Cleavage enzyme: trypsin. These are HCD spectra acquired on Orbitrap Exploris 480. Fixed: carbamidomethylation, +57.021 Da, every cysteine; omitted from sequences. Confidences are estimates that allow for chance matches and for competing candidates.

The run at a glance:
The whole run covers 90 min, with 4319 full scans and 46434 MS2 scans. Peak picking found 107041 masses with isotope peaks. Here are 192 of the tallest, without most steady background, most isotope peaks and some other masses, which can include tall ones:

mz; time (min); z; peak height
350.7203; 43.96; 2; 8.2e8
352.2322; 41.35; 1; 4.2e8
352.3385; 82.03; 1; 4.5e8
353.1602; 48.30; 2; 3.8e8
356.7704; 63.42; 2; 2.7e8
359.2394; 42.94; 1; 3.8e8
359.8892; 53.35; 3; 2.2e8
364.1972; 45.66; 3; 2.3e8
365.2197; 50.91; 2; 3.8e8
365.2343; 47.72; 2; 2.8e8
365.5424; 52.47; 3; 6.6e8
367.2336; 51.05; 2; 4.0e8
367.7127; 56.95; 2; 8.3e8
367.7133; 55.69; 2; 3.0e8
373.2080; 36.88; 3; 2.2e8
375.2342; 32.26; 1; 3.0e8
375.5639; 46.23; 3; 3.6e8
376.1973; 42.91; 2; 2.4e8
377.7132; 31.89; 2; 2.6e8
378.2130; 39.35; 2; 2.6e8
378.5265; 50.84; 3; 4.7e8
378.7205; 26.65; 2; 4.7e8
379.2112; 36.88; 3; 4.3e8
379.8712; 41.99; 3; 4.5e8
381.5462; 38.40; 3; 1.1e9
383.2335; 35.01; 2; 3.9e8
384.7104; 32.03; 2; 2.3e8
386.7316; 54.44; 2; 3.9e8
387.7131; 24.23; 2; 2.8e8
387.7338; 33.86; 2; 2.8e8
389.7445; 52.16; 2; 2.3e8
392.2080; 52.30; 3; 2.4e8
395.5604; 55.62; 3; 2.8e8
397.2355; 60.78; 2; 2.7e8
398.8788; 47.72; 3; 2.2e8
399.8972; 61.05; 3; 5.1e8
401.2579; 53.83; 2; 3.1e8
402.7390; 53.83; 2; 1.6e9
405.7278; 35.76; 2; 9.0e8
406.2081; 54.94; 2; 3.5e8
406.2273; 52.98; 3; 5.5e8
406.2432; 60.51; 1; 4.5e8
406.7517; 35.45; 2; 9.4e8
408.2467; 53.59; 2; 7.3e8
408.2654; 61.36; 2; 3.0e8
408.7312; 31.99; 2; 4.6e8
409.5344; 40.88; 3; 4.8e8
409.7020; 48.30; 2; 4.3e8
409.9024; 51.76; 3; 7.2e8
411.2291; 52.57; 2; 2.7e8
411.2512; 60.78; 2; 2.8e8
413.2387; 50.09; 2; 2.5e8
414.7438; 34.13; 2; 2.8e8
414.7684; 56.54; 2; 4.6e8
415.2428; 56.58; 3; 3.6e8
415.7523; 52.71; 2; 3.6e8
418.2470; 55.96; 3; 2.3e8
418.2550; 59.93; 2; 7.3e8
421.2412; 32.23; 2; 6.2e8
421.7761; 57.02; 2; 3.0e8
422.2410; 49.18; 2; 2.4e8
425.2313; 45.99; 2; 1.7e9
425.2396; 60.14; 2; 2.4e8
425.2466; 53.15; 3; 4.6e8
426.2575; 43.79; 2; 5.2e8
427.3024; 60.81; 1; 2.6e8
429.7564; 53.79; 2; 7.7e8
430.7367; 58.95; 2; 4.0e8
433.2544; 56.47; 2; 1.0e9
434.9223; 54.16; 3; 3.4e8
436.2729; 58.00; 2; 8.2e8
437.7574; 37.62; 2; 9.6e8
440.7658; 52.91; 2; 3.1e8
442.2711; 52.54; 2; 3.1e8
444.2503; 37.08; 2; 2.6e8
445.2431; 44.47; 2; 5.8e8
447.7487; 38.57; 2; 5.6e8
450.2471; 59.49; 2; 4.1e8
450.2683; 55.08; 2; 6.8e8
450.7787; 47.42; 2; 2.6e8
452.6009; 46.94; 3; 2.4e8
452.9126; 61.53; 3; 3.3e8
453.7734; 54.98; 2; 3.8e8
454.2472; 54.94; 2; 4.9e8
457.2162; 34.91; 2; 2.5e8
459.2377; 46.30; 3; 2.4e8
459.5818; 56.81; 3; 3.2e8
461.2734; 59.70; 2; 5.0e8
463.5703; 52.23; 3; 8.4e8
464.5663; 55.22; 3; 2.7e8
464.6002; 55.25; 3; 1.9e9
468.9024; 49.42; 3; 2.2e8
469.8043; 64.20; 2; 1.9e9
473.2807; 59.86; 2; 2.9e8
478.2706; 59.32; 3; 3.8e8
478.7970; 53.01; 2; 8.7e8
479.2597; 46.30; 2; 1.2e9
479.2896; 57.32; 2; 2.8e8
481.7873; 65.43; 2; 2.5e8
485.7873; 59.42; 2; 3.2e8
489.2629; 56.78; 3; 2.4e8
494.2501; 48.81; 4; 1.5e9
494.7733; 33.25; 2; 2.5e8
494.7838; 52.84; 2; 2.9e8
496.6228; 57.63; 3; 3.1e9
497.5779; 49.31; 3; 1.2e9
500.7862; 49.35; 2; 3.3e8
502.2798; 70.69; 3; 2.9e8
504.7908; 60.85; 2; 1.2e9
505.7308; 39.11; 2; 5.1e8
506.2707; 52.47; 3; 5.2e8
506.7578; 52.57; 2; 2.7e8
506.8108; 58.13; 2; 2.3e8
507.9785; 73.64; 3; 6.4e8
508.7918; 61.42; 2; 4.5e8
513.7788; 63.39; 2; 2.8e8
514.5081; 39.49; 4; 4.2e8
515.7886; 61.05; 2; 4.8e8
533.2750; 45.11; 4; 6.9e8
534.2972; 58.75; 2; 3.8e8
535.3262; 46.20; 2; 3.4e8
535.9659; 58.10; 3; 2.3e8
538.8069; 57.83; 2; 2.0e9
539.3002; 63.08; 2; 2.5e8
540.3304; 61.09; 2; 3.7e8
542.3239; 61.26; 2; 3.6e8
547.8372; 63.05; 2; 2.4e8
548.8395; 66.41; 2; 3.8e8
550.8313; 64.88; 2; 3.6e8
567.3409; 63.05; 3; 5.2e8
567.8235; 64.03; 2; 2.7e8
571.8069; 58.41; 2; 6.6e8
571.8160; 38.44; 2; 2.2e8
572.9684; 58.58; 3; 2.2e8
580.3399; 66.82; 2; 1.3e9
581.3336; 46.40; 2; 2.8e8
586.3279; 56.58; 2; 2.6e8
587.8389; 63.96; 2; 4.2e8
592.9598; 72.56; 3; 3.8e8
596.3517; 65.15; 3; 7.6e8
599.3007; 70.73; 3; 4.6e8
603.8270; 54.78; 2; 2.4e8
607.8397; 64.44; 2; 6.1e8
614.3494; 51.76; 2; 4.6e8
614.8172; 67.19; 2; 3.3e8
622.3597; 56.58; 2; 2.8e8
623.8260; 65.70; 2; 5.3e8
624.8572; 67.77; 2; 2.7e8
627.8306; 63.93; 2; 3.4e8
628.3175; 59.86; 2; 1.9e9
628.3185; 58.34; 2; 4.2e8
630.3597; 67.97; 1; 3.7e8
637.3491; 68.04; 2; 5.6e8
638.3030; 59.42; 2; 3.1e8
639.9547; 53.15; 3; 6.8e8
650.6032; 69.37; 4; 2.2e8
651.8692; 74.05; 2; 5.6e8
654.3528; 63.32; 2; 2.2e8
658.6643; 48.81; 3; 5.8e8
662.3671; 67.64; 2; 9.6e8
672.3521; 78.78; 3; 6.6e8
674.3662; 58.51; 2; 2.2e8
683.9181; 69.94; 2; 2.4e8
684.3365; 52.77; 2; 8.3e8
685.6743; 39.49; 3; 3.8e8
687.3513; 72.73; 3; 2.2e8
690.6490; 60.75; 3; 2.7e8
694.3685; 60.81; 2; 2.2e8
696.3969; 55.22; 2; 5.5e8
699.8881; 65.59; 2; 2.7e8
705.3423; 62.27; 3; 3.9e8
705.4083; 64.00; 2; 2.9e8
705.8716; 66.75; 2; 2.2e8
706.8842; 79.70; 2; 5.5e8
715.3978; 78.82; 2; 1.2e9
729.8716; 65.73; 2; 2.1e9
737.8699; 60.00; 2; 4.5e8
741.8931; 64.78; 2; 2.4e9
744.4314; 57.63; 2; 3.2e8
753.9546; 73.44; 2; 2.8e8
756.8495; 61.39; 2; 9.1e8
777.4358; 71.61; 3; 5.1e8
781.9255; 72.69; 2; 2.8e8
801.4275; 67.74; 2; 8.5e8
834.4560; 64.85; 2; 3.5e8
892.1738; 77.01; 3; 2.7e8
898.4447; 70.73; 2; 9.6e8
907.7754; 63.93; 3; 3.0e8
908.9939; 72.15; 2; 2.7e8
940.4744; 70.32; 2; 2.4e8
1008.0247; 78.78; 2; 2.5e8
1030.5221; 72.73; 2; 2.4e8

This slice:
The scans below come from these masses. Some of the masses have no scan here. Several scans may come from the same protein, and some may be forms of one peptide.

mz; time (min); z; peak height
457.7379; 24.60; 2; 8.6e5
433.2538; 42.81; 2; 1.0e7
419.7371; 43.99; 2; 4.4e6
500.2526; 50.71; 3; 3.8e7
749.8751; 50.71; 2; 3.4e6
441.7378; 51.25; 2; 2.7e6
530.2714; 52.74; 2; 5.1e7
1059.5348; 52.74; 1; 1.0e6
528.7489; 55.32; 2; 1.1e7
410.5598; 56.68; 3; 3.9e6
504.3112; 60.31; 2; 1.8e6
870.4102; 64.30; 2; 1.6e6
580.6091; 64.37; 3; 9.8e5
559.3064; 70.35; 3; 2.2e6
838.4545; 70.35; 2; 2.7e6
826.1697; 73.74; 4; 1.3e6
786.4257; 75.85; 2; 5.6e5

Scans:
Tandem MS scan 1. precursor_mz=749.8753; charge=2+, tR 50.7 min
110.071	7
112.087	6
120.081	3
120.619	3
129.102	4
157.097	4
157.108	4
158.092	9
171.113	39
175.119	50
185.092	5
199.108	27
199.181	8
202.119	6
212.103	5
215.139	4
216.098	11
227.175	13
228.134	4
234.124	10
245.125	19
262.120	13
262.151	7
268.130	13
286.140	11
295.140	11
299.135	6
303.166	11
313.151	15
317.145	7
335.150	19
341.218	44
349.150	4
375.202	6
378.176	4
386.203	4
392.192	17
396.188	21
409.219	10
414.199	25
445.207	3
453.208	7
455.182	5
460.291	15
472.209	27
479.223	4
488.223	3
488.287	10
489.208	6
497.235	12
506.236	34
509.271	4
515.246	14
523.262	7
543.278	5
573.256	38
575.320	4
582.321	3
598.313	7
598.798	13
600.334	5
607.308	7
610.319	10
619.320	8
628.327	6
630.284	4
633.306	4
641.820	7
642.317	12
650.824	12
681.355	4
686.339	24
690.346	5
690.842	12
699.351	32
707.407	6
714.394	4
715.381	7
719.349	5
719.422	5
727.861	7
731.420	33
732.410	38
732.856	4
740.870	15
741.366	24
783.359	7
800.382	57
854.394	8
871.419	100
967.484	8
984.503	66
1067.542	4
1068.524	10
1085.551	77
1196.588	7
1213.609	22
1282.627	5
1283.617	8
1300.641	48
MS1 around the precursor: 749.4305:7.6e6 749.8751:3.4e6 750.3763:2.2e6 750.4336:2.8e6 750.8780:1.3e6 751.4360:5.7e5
Annotation:
mz,ion
871.419,y7
1085.551,y9
984.503,y8
800.382,y6
175.119,y1
1300.641,y11
171.113,a2
573.256,y4
699.351,y12^2
472.209,y3
199.108,b2
414.199,b4
686.339,y5
741.366,prec-NH3^2
1213.609,y10
396.188,b4-H2O
335.150,y2
740.870,prec-H2O^2
313.151,int. PSQ
515.246,b5
598.798,y10-NH3^2
268.130,b3-H2O
497.235,b5-H2O
642.317,y11-NH3^2
690.842,y12-NH3^2
650.824,y11^2
295.140,int. PSQ-H2O
216.098,int. SQ
286.140,b3
610.319,b6-H2O
1068.524,y9-NH3
158.092,y1-NH3
1283.617,y11-NH3
854.394,y7-NH3
967.484,y8-NH3
317.145,int. SQT
607.308,y10^2
641.820,y11-H2O^2
1196.588,y10-NH3
110.071,immonium H
783.359,y6-NH3
112.087,immonium R-NH3
628.327,b6
299.135,int. SQT-H2O
543.278,y9^2
600.334,a6
185.092,int. PS
1282.627,y11-H2O
455.182,y3-NH3
690.346,y12-H2O^2
1067.542,y9-H2O
386.203,a4
681.355,b7-H2O
157.097,int. PS-CO
215.139,int. TL
228.134,int. NL
157.108,y1-H2O
Candidates:
1) TPSQTLANLTHCR (99%)

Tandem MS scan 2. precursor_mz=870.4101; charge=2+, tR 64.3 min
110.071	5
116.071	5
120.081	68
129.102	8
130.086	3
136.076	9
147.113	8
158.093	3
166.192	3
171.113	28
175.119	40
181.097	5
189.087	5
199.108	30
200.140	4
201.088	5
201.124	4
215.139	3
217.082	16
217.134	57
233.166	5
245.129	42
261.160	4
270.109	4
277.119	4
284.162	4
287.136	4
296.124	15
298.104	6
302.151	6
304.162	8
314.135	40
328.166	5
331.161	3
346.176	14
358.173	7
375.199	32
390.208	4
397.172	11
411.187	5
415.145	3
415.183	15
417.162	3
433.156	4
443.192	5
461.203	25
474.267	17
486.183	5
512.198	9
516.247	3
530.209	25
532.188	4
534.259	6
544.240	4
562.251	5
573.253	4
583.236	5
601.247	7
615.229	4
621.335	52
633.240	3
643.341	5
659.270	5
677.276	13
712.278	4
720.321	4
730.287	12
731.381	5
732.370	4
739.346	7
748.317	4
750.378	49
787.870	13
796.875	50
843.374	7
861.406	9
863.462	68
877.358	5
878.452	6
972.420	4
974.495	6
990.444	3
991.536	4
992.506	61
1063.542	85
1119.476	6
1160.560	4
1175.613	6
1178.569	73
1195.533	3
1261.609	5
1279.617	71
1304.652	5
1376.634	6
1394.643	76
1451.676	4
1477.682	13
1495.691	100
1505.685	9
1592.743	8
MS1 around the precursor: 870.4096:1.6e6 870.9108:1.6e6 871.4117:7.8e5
Annotation:
mz,ion
1495.691,y13
1063.542,y9
1394.643,y12
1178.569,y10
1279.617,y11
120.081,immonium F
863.462,y7
992.506,y8
217.134,a2
621.335,y5
796.875,y14^2
750.378,y6
245.129,b2
314.135,int. PTD
175.119,y1
375.199,y3
199.108,int. PT
171.113,int. VA
530.209,int. PTDTD
461.203,b4
474.267,y4
217.082,int. TD
296.124,int. PTD-H2O
415.183,int. PTDT
346.176,b3
677.276,b6
787.870,y14-H2O^2
1477.682,y13-H2O
861.406,prec-H2O^2
1592.743,y14
304.162,y2
739.346,y13-H2O^2
601.247,int. PTDTDA
358.173,y3-NH3
974.495,y8-H2O
534.259,a5
1119.476,b10
1376.634,y12-H2O
877.358,b8
181.097,int. PT-H2O
201.088,int. AE
189.087,int. TD-CO
328.166,b3-H2O
443.192,b4-H2O
562.251,b5
659.270,b6-H2O
1261.609,y11-H2O
748.317,b7
544.240,b5-H2O
720.321,a7
433.156,int. TDTD
277.119,int. EF
1160.560,y10-H2O
732.370,y6-H2O
287.136,y2-NH3
417.162,int. TDAE
158.093,y1-NH3
990.444,b9
Candidates:
1) FPTDTDAELEFVAER (99%)

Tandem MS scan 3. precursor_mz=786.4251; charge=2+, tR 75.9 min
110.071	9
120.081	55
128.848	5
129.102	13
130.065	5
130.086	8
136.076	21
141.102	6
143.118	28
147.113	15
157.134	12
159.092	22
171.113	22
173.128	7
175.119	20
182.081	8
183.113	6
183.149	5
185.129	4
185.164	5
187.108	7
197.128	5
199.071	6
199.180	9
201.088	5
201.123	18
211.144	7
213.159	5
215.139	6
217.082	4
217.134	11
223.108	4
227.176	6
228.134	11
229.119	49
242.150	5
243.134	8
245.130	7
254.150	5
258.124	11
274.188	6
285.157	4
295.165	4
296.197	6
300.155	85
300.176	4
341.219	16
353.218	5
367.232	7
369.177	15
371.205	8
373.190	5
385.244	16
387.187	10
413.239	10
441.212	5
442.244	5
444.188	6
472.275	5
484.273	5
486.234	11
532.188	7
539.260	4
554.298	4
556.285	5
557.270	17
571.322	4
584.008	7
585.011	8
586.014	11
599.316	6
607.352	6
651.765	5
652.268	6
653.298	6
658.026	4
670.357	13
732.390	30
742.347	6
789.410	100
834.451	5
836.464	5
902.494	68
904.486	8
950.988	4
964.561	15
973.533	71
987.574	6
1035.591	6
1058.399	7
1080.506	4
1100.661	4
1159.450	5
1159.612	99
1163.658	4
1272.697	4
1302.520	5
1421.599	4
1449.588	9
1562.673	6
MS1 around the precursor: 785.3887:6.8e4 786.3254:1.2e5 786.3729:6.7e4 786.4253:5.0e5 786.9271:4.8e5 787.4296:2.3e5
Annotation:
mz,ion
789.410,y7
1159.612,y10
300.155,b3
973.533,y9
902.494,y8
229.119,b2
732.390,y6
143.118,int. IG-CO
159.092,immonium W
171.113,int. IG
175.119,y1
201.123,a2
385.244,a4
670.357,b6
157.134,int. AI-CO
258.124,int. WA
486.234,int. DAIW
413.239,b4
371.205,int. AIW
367.232,int. IGPV
599.316,b5
296.197,int. PVV
254.150,int. GPV
197.128,int. PV
353.218,int. GPVV
242.150,int. AIG
442.244,int. AIWA
185.129,int. AI
1272.697,y11
571.322,a5
Candidates:
1) IDAIWAIGPVVMMR (99%)

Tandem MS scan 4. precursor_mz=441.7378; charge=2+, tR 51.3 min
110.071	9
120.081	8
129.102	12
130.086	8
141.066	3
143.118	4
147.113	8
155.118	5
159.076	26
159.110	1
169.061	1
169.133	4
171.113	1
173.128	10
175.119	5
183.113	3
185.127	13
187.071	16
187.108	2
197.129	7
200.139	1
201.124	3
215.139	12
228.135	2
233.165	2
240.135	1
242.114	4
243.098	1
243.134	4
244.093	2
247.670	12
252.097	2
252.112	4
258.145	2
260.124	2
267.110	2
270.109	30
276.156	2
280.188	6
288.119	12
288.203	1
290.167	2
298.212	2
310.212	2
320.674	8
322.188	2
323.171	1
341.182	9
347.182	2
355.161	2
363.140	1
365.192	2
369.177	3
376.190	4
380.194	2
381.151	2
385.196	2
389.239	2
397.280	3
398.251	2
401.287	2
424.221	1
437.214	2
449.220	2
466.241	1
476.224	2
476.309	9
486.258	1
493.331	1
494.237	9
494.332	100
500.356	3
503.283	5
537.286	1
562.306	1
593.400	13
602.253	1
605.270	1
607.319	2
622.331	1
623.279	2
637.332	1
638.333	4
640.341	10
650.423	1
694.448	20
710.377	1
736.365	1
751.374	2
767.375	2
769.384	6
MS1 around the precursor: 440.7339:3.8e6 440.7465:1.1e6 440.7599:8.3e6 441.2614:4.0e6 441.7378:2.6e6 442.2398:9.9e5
Annotation:
mz,ion
129.102,y1-H2O
215.139,a2
640.341,y5
110.071,immonium H
494.237,b4
147.113,y1
130.086,y1-NH3
320.674,y5^2
503.283,y4
243.134,b2
380.194,b3
607.319,b5
258.145,y2-H2O
389.239,y3
476.224,b4-H2O
276.156,y2
466.241,a4
736.365,b6
486.258,y4-NH3
622.331,y5-H2O
Candidates:
1) ELHNIEK (45%)
2) LEHNIEK (25%)
These differ by one swap of neighbours.

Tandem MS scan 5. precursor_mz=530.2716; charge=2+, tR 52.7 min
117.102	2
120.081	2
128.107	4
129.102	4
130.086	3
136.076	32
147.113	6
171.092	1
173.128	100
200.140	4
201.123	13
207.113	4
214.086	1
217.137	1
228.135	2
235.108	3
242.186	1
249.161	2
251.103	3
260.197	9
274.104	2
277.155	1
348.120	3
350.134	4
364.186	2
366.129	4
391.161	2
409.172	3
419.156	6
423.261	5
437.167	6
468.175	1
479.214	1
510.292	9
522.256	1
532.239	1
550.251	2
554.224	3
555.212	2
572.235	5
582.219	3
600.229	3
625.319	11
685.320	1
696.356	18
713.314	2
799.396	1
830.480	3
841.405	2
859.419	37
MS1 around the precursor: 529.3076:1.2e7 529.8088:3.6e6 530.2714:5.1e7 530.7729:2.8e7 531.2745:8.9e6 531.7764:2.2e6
Annotation:
mz,ion
173.128,a2
859.419,y7
136.076,immonium Y
696.356,y6
201.123,b2
625.319,y5
510.292,y4
260.197,y2
437.167,int. YADS
147.113,y1
423.261,y3
207.113,int. YA-CO
350.134,int. YAD
129.102,y1-H2O
366.129,int. DSY
235.108,int. YA
348.120,int. DSY-H2O
251.103,int. SY
130.086,y1-NH3
274.104,int. ADS
364.186,b3
550.251,b5
841.405,y7-H2O
249.161,int. IY-CO
479.214,int. DSYL
522.256,a5
532.239,b5-H2O
242.186,y2-H2O
277.155,int. IY
Candidates:
1) SIYADSYLK (99%)

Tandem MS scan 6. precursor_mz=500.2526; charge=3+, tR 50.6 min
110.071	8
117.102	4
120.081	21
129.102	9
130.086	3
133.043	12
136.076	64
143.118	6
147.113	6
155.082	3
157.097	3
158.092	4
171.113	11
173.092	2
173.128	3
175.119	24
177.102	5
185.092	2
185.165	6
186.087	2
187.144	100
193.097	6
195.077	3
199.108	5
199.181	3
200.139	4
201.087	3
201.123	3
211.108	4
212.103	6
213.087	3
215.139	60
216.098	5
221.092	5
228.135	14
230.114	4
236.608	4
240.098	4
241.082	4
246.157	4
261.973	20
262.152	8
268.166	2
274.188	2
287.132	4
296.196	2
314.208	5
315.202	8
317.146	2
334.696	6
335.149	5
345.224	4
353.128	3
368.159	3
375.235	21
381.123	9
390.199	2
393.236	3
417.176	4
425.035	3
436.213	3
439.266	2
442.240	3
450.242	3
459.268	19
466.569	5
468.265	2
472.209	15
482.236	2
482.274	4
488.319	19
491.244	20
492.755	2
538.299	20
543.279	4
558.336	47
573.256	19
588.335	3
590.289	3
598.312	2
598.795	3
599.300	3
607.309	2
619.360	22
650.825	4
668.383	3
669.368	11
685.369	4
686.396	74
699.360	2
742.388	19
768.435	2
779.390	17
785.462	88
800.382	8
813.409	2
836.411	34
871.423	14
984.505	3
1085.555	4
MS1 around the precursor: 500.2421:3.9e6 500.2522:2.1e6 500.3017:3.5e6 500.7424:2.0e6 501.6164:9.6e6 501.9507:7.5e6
The same neutral mass as scan 1, at another charge and at about the same time. Shared peaks include scan 1's y4, y6, y7, y8, y9, y9^2, y10^2 and y11^2.
Annotation:
mz,ion
175.119,y1
573.256,y4
472.209,y3
871.423,y7
133.043,immonium C(cam)
171.113,a2
800.382,y6
110.071,immonium H
199.108,b2
335.149,y2
466.569,y12^3
650.825,y11^2
236.608,y3^2
158.092,y1-NH3
543.279,y9^2
287.132,y4^2
1085.555,y9
599.300,y10-NH3^2+i
436.213,y7^2
984.505,y8
598.795,y10-NH3^2
813.409,b8
492.755,y8^2
607.309,y10^2
Candidates:
1) TPSQTLANLTHCR (90%)
Likely co-fragmented peptide: YGCMITVR, charge 2, m/z 500.24; its peaks: b2 221.092, y2 274.188, y3 375.235, b3 381.123, y4 488.319, y5 619.360, y6 779.390, y7 836.411

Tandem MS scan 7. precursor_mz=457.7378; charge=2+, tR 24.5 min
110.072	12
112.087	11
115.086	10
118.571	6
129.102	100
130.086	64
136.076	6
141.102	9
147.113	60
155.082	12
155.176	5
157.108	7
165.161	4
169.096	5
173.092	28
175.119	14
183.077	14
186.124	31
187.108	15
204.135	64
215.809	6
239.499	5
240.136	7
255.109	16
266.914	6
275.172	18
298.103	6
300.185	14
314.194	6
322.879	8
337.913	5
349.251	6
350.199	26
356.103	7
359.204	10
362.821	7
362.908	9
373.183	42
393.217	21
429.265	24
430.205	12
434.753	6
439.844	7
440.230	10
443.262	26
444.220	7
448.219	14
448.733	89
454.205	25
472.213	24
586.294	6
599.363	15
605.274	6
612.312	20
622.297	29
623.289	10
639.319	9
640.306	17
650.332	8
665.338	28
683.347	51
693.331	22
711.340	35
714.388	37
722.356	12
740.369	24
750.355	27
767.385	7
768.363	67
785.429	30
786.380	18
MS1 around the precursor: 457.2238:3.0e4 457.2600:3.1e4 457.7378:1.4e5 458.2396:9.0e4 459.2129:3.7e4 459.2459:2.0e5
Annotation:
mz,ion
129.102,y1-H2O
448.733,prec-H2O^2
768.363,b8
130.086,y1-NH3
204.135,y2
147.113,y1
683.347,a7
714.388,y7
711.340,b7
186.124,y2-H2O
785.429,y8
622.297,b6-H2O
173.092,a2
750.355,b8-H2O
443.262,y5
454.205,b4-H2O
740.369,a8
472.213,b4
693.331,b7-H2O
393.217,y8^2
612.312,a6
275.172,y3
640.306,b6
599.363,y6
187.108,y2-NH3
183.077,b2-H2O
300.185,y6^2
112.087,immonium R-NH3
141.102,int. PA-CO
444.220,a4
240.136,int. PAA
298.103,b3-H2O
169.096,int. PA
Candidates:
1) EADRPAAGK (99%)

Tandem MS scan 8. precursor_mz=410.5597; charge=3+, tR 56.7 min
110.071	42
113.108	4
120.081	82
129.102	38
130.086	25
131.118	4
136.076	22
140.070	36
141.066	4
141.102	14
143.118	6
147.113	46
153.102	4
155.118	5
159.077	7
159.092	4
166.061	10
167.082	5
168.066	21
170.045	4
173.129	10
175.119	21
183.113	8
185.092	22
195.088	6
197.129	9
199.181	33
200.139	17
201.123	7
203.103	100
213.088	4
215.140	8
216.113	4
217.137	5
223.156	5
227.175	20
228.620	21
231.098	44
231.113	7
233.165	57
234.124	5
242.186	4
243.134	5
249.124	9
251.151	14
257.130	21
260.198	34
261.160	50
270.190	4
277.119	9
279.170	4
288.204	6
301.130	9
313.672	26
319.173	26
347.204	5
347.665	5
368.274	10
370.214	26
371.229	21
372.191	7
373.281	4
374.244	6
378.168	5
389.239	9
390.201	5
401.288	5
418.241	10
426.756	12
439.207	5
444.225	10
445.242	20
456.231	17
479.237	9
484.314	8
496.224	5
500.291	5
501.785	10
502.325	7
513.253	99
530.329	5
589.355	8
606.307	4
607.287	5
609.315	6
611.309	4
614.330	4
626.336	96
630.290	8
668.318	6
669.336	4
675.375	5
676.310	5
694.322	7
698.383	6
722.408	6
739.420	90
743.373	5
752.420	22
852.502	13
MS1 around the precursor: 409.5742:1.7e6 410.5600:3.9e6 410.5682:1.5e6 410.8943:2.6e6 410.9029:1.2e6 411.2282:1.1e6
Annotation:
mz,ion
203.103,a2
513.253,y5
626.336,y6
739.420,y7
120.081,immonium F
233.165,int. FL-CO
261.160,int. FL
231.098,b2
110.071,immonium H
199.181,int. LL-CO
319.173,y3
370.214,y7^2
313.672,y6^2
228.620,y4^2
257.130,y5^2
175.119,y1
227.175,int. LL
456.231,y4
852.502,y8
426.756,y8^2
418.241,y8-NH3^2
249.124,int. EF-CO
277.119,int. EF
372.191,int. EFL-H2O
195.088,int. GH
374.244,int. FLL
609.315,y6-NH3
439.207,y4-NH3
390.201,int. EFL
378.168,b3
500.291,y9^2
496.224,y5-NH3
213.088,b2-H2O
Candidates:
1) TEFLLLGHGSR (99%)
Likely co-fragmented peptide: NLIHYSIELK, charge 3, m/z 410.57; its peaks: y1 147.113, y2 260.198, y3 389.239, y4 502.325, y5 589.355, y6 752.420

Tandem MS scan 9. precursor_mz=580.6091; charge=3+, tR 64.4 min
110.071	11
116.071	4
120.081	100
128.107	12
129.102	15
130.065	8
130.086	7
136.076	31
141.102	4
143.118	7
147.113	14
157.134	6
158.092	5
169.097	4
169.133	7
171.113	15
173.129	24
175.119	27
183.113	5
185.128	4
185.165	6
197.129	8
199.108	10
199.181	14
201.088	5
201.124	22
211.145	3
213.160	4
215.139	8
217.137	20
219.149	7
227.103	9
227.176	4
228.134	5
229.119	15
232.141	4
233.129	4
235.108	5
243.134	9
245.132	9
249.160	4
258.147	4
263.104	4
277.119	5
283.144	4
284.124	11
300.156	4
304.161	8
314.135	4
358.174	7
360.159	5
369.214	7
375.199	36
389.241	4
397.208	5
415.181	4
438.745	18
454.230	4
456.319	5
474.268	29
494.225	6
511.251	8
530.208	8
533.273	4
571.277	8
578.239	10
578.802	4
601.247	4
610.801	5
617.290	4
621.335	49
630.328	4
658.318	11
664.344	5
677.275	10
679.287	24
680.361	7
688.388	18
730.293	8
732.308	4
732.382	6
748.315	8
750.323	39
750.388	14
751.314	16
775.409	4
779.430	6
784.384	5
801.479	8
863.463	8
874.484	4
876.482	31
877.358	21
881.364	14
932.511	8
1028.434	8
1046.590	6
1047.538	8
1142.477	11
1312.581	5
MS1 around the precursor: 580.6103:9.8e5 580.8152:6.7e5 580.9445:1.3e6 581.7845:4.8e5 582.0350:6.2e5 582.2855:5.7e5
Same neutral mass as scan 2, in a different charge state and at about the same time. Shared peaks include that scan's b7, b8, y1, y2, y3, y4, y5 and y7.
Annotation:
mz,ion
120.081,immonium F
621.335,y5
375.199,y3
474.268,y4
175.119,y1
877.358,b8
677.275,b6
245.132,b2
530.208,int. PTDTD
748.315,b7
304.161,y2
863.463,y7
358.174,y3-NH3
158.092,y1-NH3
314.135,int. PTD
415.181,int. PTDT
300.156,int. VAE
601.247,int. PTDTDA
Candidates:
1) FPTDTDAELEFVAER (99%)
Likely co-fragmented peptide: IGLPVQEYLK, charge 2, m/z 580.34; its peaks: y1 147.113, b2 171.113, y5 680.361, y6 779.430, y7 876.482, y9 1046.590

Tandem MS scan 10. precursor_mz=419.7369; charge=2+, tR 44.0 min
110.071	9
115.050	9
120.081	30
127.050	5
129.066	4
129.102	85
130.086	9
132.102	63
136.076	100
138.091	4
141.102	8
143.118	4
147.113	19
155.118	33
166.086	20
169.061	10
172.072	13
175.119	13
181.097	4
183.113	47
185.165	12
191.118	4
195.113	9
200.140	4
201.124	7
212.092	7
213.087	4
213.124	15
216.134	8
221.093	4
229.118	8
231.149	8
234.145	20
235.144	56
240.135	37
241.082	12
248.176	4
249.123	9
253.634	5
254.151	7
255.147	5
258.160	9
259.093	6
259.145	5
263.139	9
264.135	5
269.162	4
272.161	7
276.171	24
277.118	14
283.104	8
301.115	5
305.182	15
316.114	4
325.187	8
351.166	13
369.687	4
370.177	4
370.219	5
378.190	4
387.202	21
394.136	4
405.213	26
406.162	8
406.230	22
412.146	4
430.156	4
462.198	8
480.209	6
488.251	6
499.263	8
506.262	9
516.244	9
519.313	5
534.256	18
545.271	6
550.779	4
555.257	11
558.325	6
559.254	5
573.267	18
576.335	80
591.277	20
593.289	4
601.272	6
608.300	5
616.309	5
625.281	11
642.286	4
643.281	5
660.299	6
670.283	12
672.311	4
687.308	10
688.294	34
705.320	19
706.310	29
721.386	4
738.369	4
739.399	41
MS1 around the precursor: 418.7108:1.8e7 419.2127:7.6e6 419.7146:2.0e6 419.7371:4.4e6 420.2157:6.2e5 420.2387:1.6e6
Annotation:
mz,ion
136.076,immonium Y
129.102,y1-H2O
576.335,y6
235.144,a2
739.399,y7
406.230,y4
234.145,y2
147.113,y1
305.182,y3
263.139,b2
130.086,y1-NH3
216.134,y2-H2O
272.161,int. GLT
254.151,int. GLT-H2O
558.325,y6-H2O
519.313,y5
721.386,y7-H2O
Candidates:
1) VYGLTASK (99%)

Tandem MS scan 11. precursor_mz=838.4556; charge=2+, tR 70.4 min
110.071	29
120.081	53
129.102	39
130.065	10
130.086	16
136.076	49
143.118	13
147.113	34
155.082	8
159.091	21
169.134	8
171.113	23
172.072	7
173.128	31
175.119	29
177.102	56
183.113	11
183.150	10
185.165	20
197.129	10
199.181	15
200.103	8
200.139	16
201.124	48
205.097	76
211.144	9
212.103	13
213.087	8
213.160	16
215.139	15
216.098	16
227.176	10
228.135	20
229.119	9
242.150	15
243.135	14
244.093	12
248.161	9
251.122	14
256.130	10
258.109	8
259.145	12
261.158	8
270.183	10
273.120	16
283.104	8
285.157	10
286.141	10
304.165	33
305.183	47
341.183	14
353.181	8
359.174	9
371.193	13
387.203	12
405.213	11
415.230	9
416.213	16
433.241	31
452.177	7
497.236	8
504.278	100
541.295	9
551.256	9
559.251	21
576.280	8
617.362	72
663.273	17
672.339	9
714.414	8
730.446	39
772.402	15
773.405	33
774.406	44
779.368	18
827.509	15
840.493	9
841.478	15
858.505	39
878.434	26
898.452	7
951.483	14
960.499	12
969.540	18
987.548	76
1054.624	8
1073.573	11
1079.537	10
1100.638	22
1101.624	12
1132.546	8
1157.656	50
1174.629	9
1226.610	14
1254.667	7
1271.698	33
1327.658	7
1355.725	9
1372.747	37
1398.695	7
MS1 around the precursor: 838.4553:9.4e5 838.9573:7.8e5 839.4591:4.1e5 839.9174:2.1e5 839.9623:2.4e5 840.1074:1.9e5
Annotation:
mz,ion
504.278,y5
205.097,b2
987.548,y9
617.362,y6
177.102,a2
120.081,immonium F
1157.656,y11
201.124,int. VT
305.183,y3
858.505,y8
730.446,y7
129.102,y1-H2O
1372.747,y13
147.113,y1
304.165,b3
1271.698,y12
433.241,y4
173.128,int. VT-CO
171.113,int. GL
1100.638,y10
559.251,b6-NH3
969.540,y9-H2O
273.120,int. TNG
416.213,y4-NH3
216.098,int. TN
130.086,y1-NH3
199.181,int. II-CO
242.150,int. QI
841.478,y8-NH3
215.139,int. LE-CO
243.135,int. LE
143.118,int. GL-CO
371.193,int. LEQ
387.203,b4-H2O
405.213,b4
183.113,int. VT-H2O
285.157,int. NGL
227.176,int. II
248.161,y2
415.230,y4-H2O
1355.725,y13-NH3
672.339,b7-NH3
840.493,y8-H2O
353.181,int. LEQ-H2O
200.103,int. AQ
258.109,int. EQ
576.280,b6
172.072,int. NG
1254.667,y12-NH3
Candidates:
1) GFVTNGLEQIIAQGTK (99%)

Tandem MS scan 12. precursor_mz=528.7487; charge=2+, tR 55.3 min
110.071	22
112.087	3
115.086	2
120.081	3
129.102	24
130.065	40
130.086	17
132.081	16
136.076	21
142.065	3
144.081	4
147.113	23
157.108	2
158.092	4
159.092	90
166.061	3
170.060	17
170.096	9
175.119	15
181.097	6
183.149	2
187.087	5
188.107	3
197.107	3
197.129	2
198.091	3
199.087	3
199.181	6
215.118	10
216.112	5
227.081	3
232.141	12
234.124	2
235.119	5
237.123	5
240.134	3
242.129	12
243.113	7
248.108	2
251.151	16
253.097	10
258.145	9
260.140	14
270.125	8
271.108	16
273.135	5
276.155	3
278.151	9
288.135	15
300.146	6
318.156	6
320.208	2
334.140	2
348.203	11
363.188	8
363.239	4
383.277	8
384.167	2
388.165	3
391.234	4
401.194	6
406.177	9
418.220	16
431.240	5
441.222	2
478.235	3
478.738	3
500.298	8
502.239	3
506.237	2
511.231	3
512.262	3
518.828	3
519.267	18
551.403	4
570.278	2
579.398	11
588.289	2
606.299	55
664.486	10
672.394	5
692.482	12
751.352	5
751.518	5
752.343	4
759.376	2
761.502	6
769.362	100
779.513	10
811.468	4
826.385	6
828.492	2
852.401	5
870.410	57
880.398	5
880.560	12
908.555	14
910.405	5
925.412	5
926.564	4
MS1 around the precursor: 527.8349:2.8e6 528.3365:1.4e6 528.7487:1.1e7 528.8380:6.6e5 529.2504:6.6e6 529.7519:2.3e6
Annotation:
mz,ion
769.362,y6
159.092,immonium W
870.410,y7
606.299,y5
136.076,immonium Y
519.267,y4
418.220,y3
288.135,b2
175.119,y1
260.140,y4^2
232.141,y2
270.125,b2-H2O
401.194,y3-NH3
751.352,y6-H2O
852.401,y7-H2O
752.343,y6-NH3
158.092,y1-NH3
502.239,y4-NH3
112.087,immonium R-NH3
588.289,y5-H2O
157.108,y1-H2O
Candidates:
1) WTYSTWGR (99%)

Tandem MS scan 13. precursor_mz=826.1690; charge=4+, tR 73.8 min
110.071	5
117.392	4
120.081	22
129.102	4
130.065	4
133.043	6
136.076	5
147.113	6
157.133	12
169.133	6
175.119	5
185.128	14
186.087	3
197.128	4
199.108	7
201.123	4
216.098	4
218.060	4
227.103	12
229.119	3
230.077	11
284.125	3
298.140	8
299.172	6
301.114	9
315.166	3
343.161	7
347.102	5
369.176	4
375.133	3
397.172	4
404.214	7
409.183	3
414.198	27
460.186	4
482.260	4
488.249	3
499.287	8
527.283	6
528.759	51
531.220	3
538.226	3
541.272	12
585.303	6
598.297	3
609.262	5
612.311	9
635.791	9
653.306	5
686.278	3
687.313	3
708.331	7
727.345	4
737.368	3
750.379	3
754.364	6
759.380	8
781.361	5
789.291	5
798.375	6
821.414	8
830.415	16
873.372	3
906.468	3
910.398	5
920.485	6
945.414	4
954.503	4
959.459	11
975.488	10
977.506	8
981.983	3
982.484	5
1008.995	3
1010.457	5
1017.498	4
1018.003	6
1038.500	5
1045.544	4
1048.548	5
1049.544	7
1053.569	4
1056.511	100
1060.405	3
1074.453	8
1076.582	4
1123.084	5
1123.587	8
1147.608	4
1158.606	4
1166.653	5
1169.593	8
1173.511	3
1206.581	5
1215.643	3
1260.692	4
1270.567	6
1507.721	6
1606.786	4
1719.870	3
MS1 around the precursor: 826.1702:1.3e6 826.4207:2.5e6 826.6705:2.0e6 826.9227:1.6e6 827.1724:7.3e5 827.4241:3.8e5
Annotation:
mz,ion
1056.511,y10
528.759,y10^2
414.198,b4
120.081,immonium F
830.415,y8
185.128,b2
157.133,a2
227.103,int. PE
541.272,y5
230.077,int. ND
959.459,y9
301.114,int. AND
612.311,y6
499.287,a5
759.380,y7
1169.593,y11
1123.587,b22^2
298.140,int. PEA
343.161,int. NDI
199.108,int. PE-CO
404.214,y4
1018.003,b20^2+i
527.283,b5
299.172,b3
585.303,y11^2
147.113,y1
133.043,immonium C(cam)
653.306,int. PEAFAH
347.102,int. GCE
982.484,b19^2+i
1038.500,y10-H2O
1123.084,y22^2
110.071,immonium H
201.123,int. DI-CO
129.102,y1-H2O
1158.606,y23^2
218.060,int. GC
1017.498,b20^2
460.186,int. IGCE
397.172,b4-NH3
981.983,b19^2
1008.995,b20-NH3^2
229.119,int. DI
186.087,int. AN
873.372,b8
409.183,int. VGHD
Candidates:
1) LANDIGCELAGVLVGHDVEAVIPEAFAHGAEK (99%)

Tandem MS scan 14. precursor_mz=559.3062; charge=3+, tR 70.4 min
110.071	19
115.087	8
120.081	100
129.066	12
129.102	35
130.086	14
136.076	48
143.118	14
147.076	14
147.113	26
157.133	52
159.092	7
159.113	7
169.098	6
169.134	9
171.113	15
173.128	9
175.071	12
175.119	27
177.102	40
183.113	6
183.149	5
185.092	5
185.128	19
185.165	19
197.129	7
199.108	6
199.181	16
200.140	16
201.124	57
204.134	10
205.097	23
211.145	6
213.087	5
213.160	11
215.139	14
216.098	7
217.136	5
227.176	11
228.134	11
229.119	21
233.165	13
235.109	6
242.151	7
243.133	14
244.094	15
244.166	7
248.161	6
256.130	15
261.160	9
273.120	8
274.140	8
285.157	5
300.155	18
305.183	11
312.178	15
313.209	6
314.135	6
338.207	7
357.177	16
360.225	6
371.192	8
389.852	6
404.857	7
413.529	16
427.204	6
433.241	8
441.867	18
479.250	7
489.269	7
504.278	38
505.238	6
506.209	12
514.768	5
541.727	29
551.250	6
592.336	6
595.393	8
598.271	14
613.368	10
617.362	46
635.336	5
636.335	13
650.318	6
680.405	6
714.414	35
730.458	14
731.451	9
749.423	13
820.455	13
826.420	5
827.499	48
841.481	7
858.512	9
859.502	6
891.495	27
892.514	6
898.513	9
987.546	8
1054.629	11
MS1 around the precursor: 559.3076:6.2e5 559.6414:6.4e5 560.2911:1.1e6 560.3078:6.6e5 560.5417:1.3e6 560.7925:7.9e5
The same neutral mass as scan 11, at another charge and at about the same time. Shared peaks include that scan's y1, y2, y3, y4, y5, y6, y8 and y9.
Annotation:
mz,ion
120.081,immonium F
617.362,y6
177.102,a2
504.278,y5
129.102,y1-H2O
147.113,y1
205.097,b2
300.155,int. GLE
130.086,y1-NH3
305.183,y3
858.512,y8
433.241,y4
273.120,int. TNG
371.192,int. LEQ
987.546,y9
841.481,y8-NH3
248.161,y2
285.157,int. NGL
Candidates:
1) GFVTNGLEQIIAQGTK (99%)

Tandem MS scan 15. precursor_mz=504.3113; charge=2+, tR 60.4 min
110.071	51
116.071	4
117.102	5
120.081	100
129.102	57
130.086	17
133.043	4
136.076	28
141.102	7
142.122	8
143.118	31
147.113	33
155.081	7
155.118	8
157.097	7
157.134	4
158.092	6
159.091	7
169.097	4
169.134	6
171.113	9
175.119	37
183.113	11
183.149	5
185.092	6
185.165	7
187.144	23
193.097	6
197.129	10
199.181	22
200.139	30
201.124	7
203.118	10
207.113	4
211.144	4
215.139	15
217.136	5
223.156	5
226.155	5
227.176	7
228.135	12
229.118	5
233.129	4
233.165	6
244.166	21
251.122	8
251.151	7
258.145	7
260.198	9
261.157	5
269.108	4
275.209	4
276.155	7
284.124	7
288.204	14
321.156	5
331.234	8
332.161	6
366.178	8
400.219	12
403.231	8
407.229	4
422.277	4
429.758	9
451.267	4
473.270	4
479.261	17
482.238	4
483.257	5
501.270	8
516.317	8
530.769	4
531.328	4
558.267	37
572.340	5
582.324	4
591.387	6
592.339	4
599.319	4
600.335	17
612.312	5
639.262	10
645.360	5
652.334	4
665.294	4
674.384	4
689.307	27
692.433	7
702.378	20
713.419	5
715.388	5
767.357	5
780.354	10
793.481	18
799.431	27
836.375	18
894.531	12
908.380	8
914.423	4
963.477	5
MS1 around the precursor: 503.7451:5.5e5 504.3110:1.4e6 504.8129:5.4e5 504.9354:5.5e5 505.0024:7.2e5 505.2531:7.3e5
Annotation:
mz,ion
120.081,immonium F
129.102,y1-H2O
147.113,y1
187.144,a2
793.481,y7
130.086,y1-NH3
215.139,b2
894.531,y8
197.129,b2-H2O
260.198,y2
331.234,y3
692.433,y6
591.387,y5
Candidates:
1) ITTTFIALK (95%)

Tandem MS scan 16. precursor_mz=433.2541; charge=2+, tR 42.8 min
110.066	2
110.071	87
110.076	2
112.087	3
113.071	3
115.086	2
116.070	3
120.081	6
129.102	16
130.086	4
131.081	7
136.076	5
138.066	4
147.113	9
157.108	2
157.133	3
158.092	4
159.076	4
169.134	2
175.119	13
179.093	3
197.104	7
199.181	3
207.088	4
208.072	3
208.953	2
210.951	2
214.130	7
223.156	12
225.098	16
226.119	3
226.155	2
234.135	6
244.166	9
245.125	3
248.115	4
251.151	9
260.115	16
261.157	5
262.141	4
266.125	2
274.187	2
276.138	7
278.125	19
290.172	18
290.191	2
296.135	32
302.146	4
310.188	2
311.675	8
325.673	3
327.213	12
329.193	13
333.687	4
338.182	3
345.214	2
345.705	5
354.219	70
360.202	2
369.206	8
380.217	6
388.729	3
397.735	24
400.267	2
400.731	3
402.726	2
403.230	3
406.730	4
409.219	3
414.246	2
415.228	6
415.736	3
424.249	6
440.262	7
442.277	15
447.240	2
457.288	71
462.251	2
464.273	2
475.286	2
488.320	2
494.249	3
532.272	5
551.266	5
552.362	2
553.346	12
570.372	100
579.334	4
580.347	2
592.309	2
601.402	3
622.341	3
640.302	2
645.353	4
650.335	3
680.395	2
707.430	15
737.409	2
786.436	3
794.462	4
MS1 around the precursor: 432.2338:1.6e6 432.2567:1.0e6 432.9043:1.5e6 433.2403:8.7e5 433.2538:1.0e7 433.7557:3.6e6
Annotation:
mz,ion
570.372,y5
110.071,immonium H
457.288,y4
354.219,y6^2
296.135,b3
397.735,y7^2
278.125,b3-H2O
225.098,int. SH
129.102,y1-H2O
707.430,y6
327.213,int. LGR
223.156,int. HL-CO
553.346,y5-NH3
251.151,int. HL
147.113,y1
244.166,y2
311.675,b6^2
214.130,int. GR
131.081,a2
197.104,int. SH-CO
440.262,y4-NH3
424.249,prec-H2O^2
345.705,y6-NH3^2
159.076,b2
130.086,y1-NH3
794.462,y7
207.088,int. SH-H2O
409.219,b4
112.087,immonium R-NH3
338.182,int. SHL
622.341,b6
388.729,y7-H2O^2
400.267,y3
226.155,y2-H2O
360.202,b7^2
464.273,int. HLGR
Candidates:
1) ASHLGRPK (99%)

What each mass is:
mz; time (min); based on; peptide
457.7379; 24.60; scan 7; EADRPAAGK
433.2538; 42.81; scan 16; ASHLGRPK
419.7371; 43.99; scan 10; VYGLTASK
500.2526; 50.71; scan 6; TPSQTLANLTHCR
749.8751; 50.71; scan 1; TPSQTLANLTHCR
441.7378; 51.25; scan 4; ELHNIEK (only a guess)
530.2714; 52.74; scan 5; SIYADSYLK
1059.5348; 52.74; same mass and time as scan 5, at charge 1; SIYADSYLK
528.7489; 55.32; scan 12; WTYSTWGR
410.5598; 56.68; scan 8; TEFLLLGHGSR
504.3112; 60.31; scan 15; ITTTFIALK
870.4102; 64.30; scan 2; FPTDTDAELEFVAER
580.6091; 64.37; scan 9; FPTDTDAELEFVAER
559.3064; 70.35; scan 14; GFVTNGLEQIIAQGTK
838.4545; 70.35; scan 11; GFVTNGLEQIIAQGTK
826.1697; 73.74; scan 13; LANDIGCELAGVLVGHDVEAVIPEAFAHGAEK
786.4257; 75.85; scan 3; IDAIWAIGPVVMMR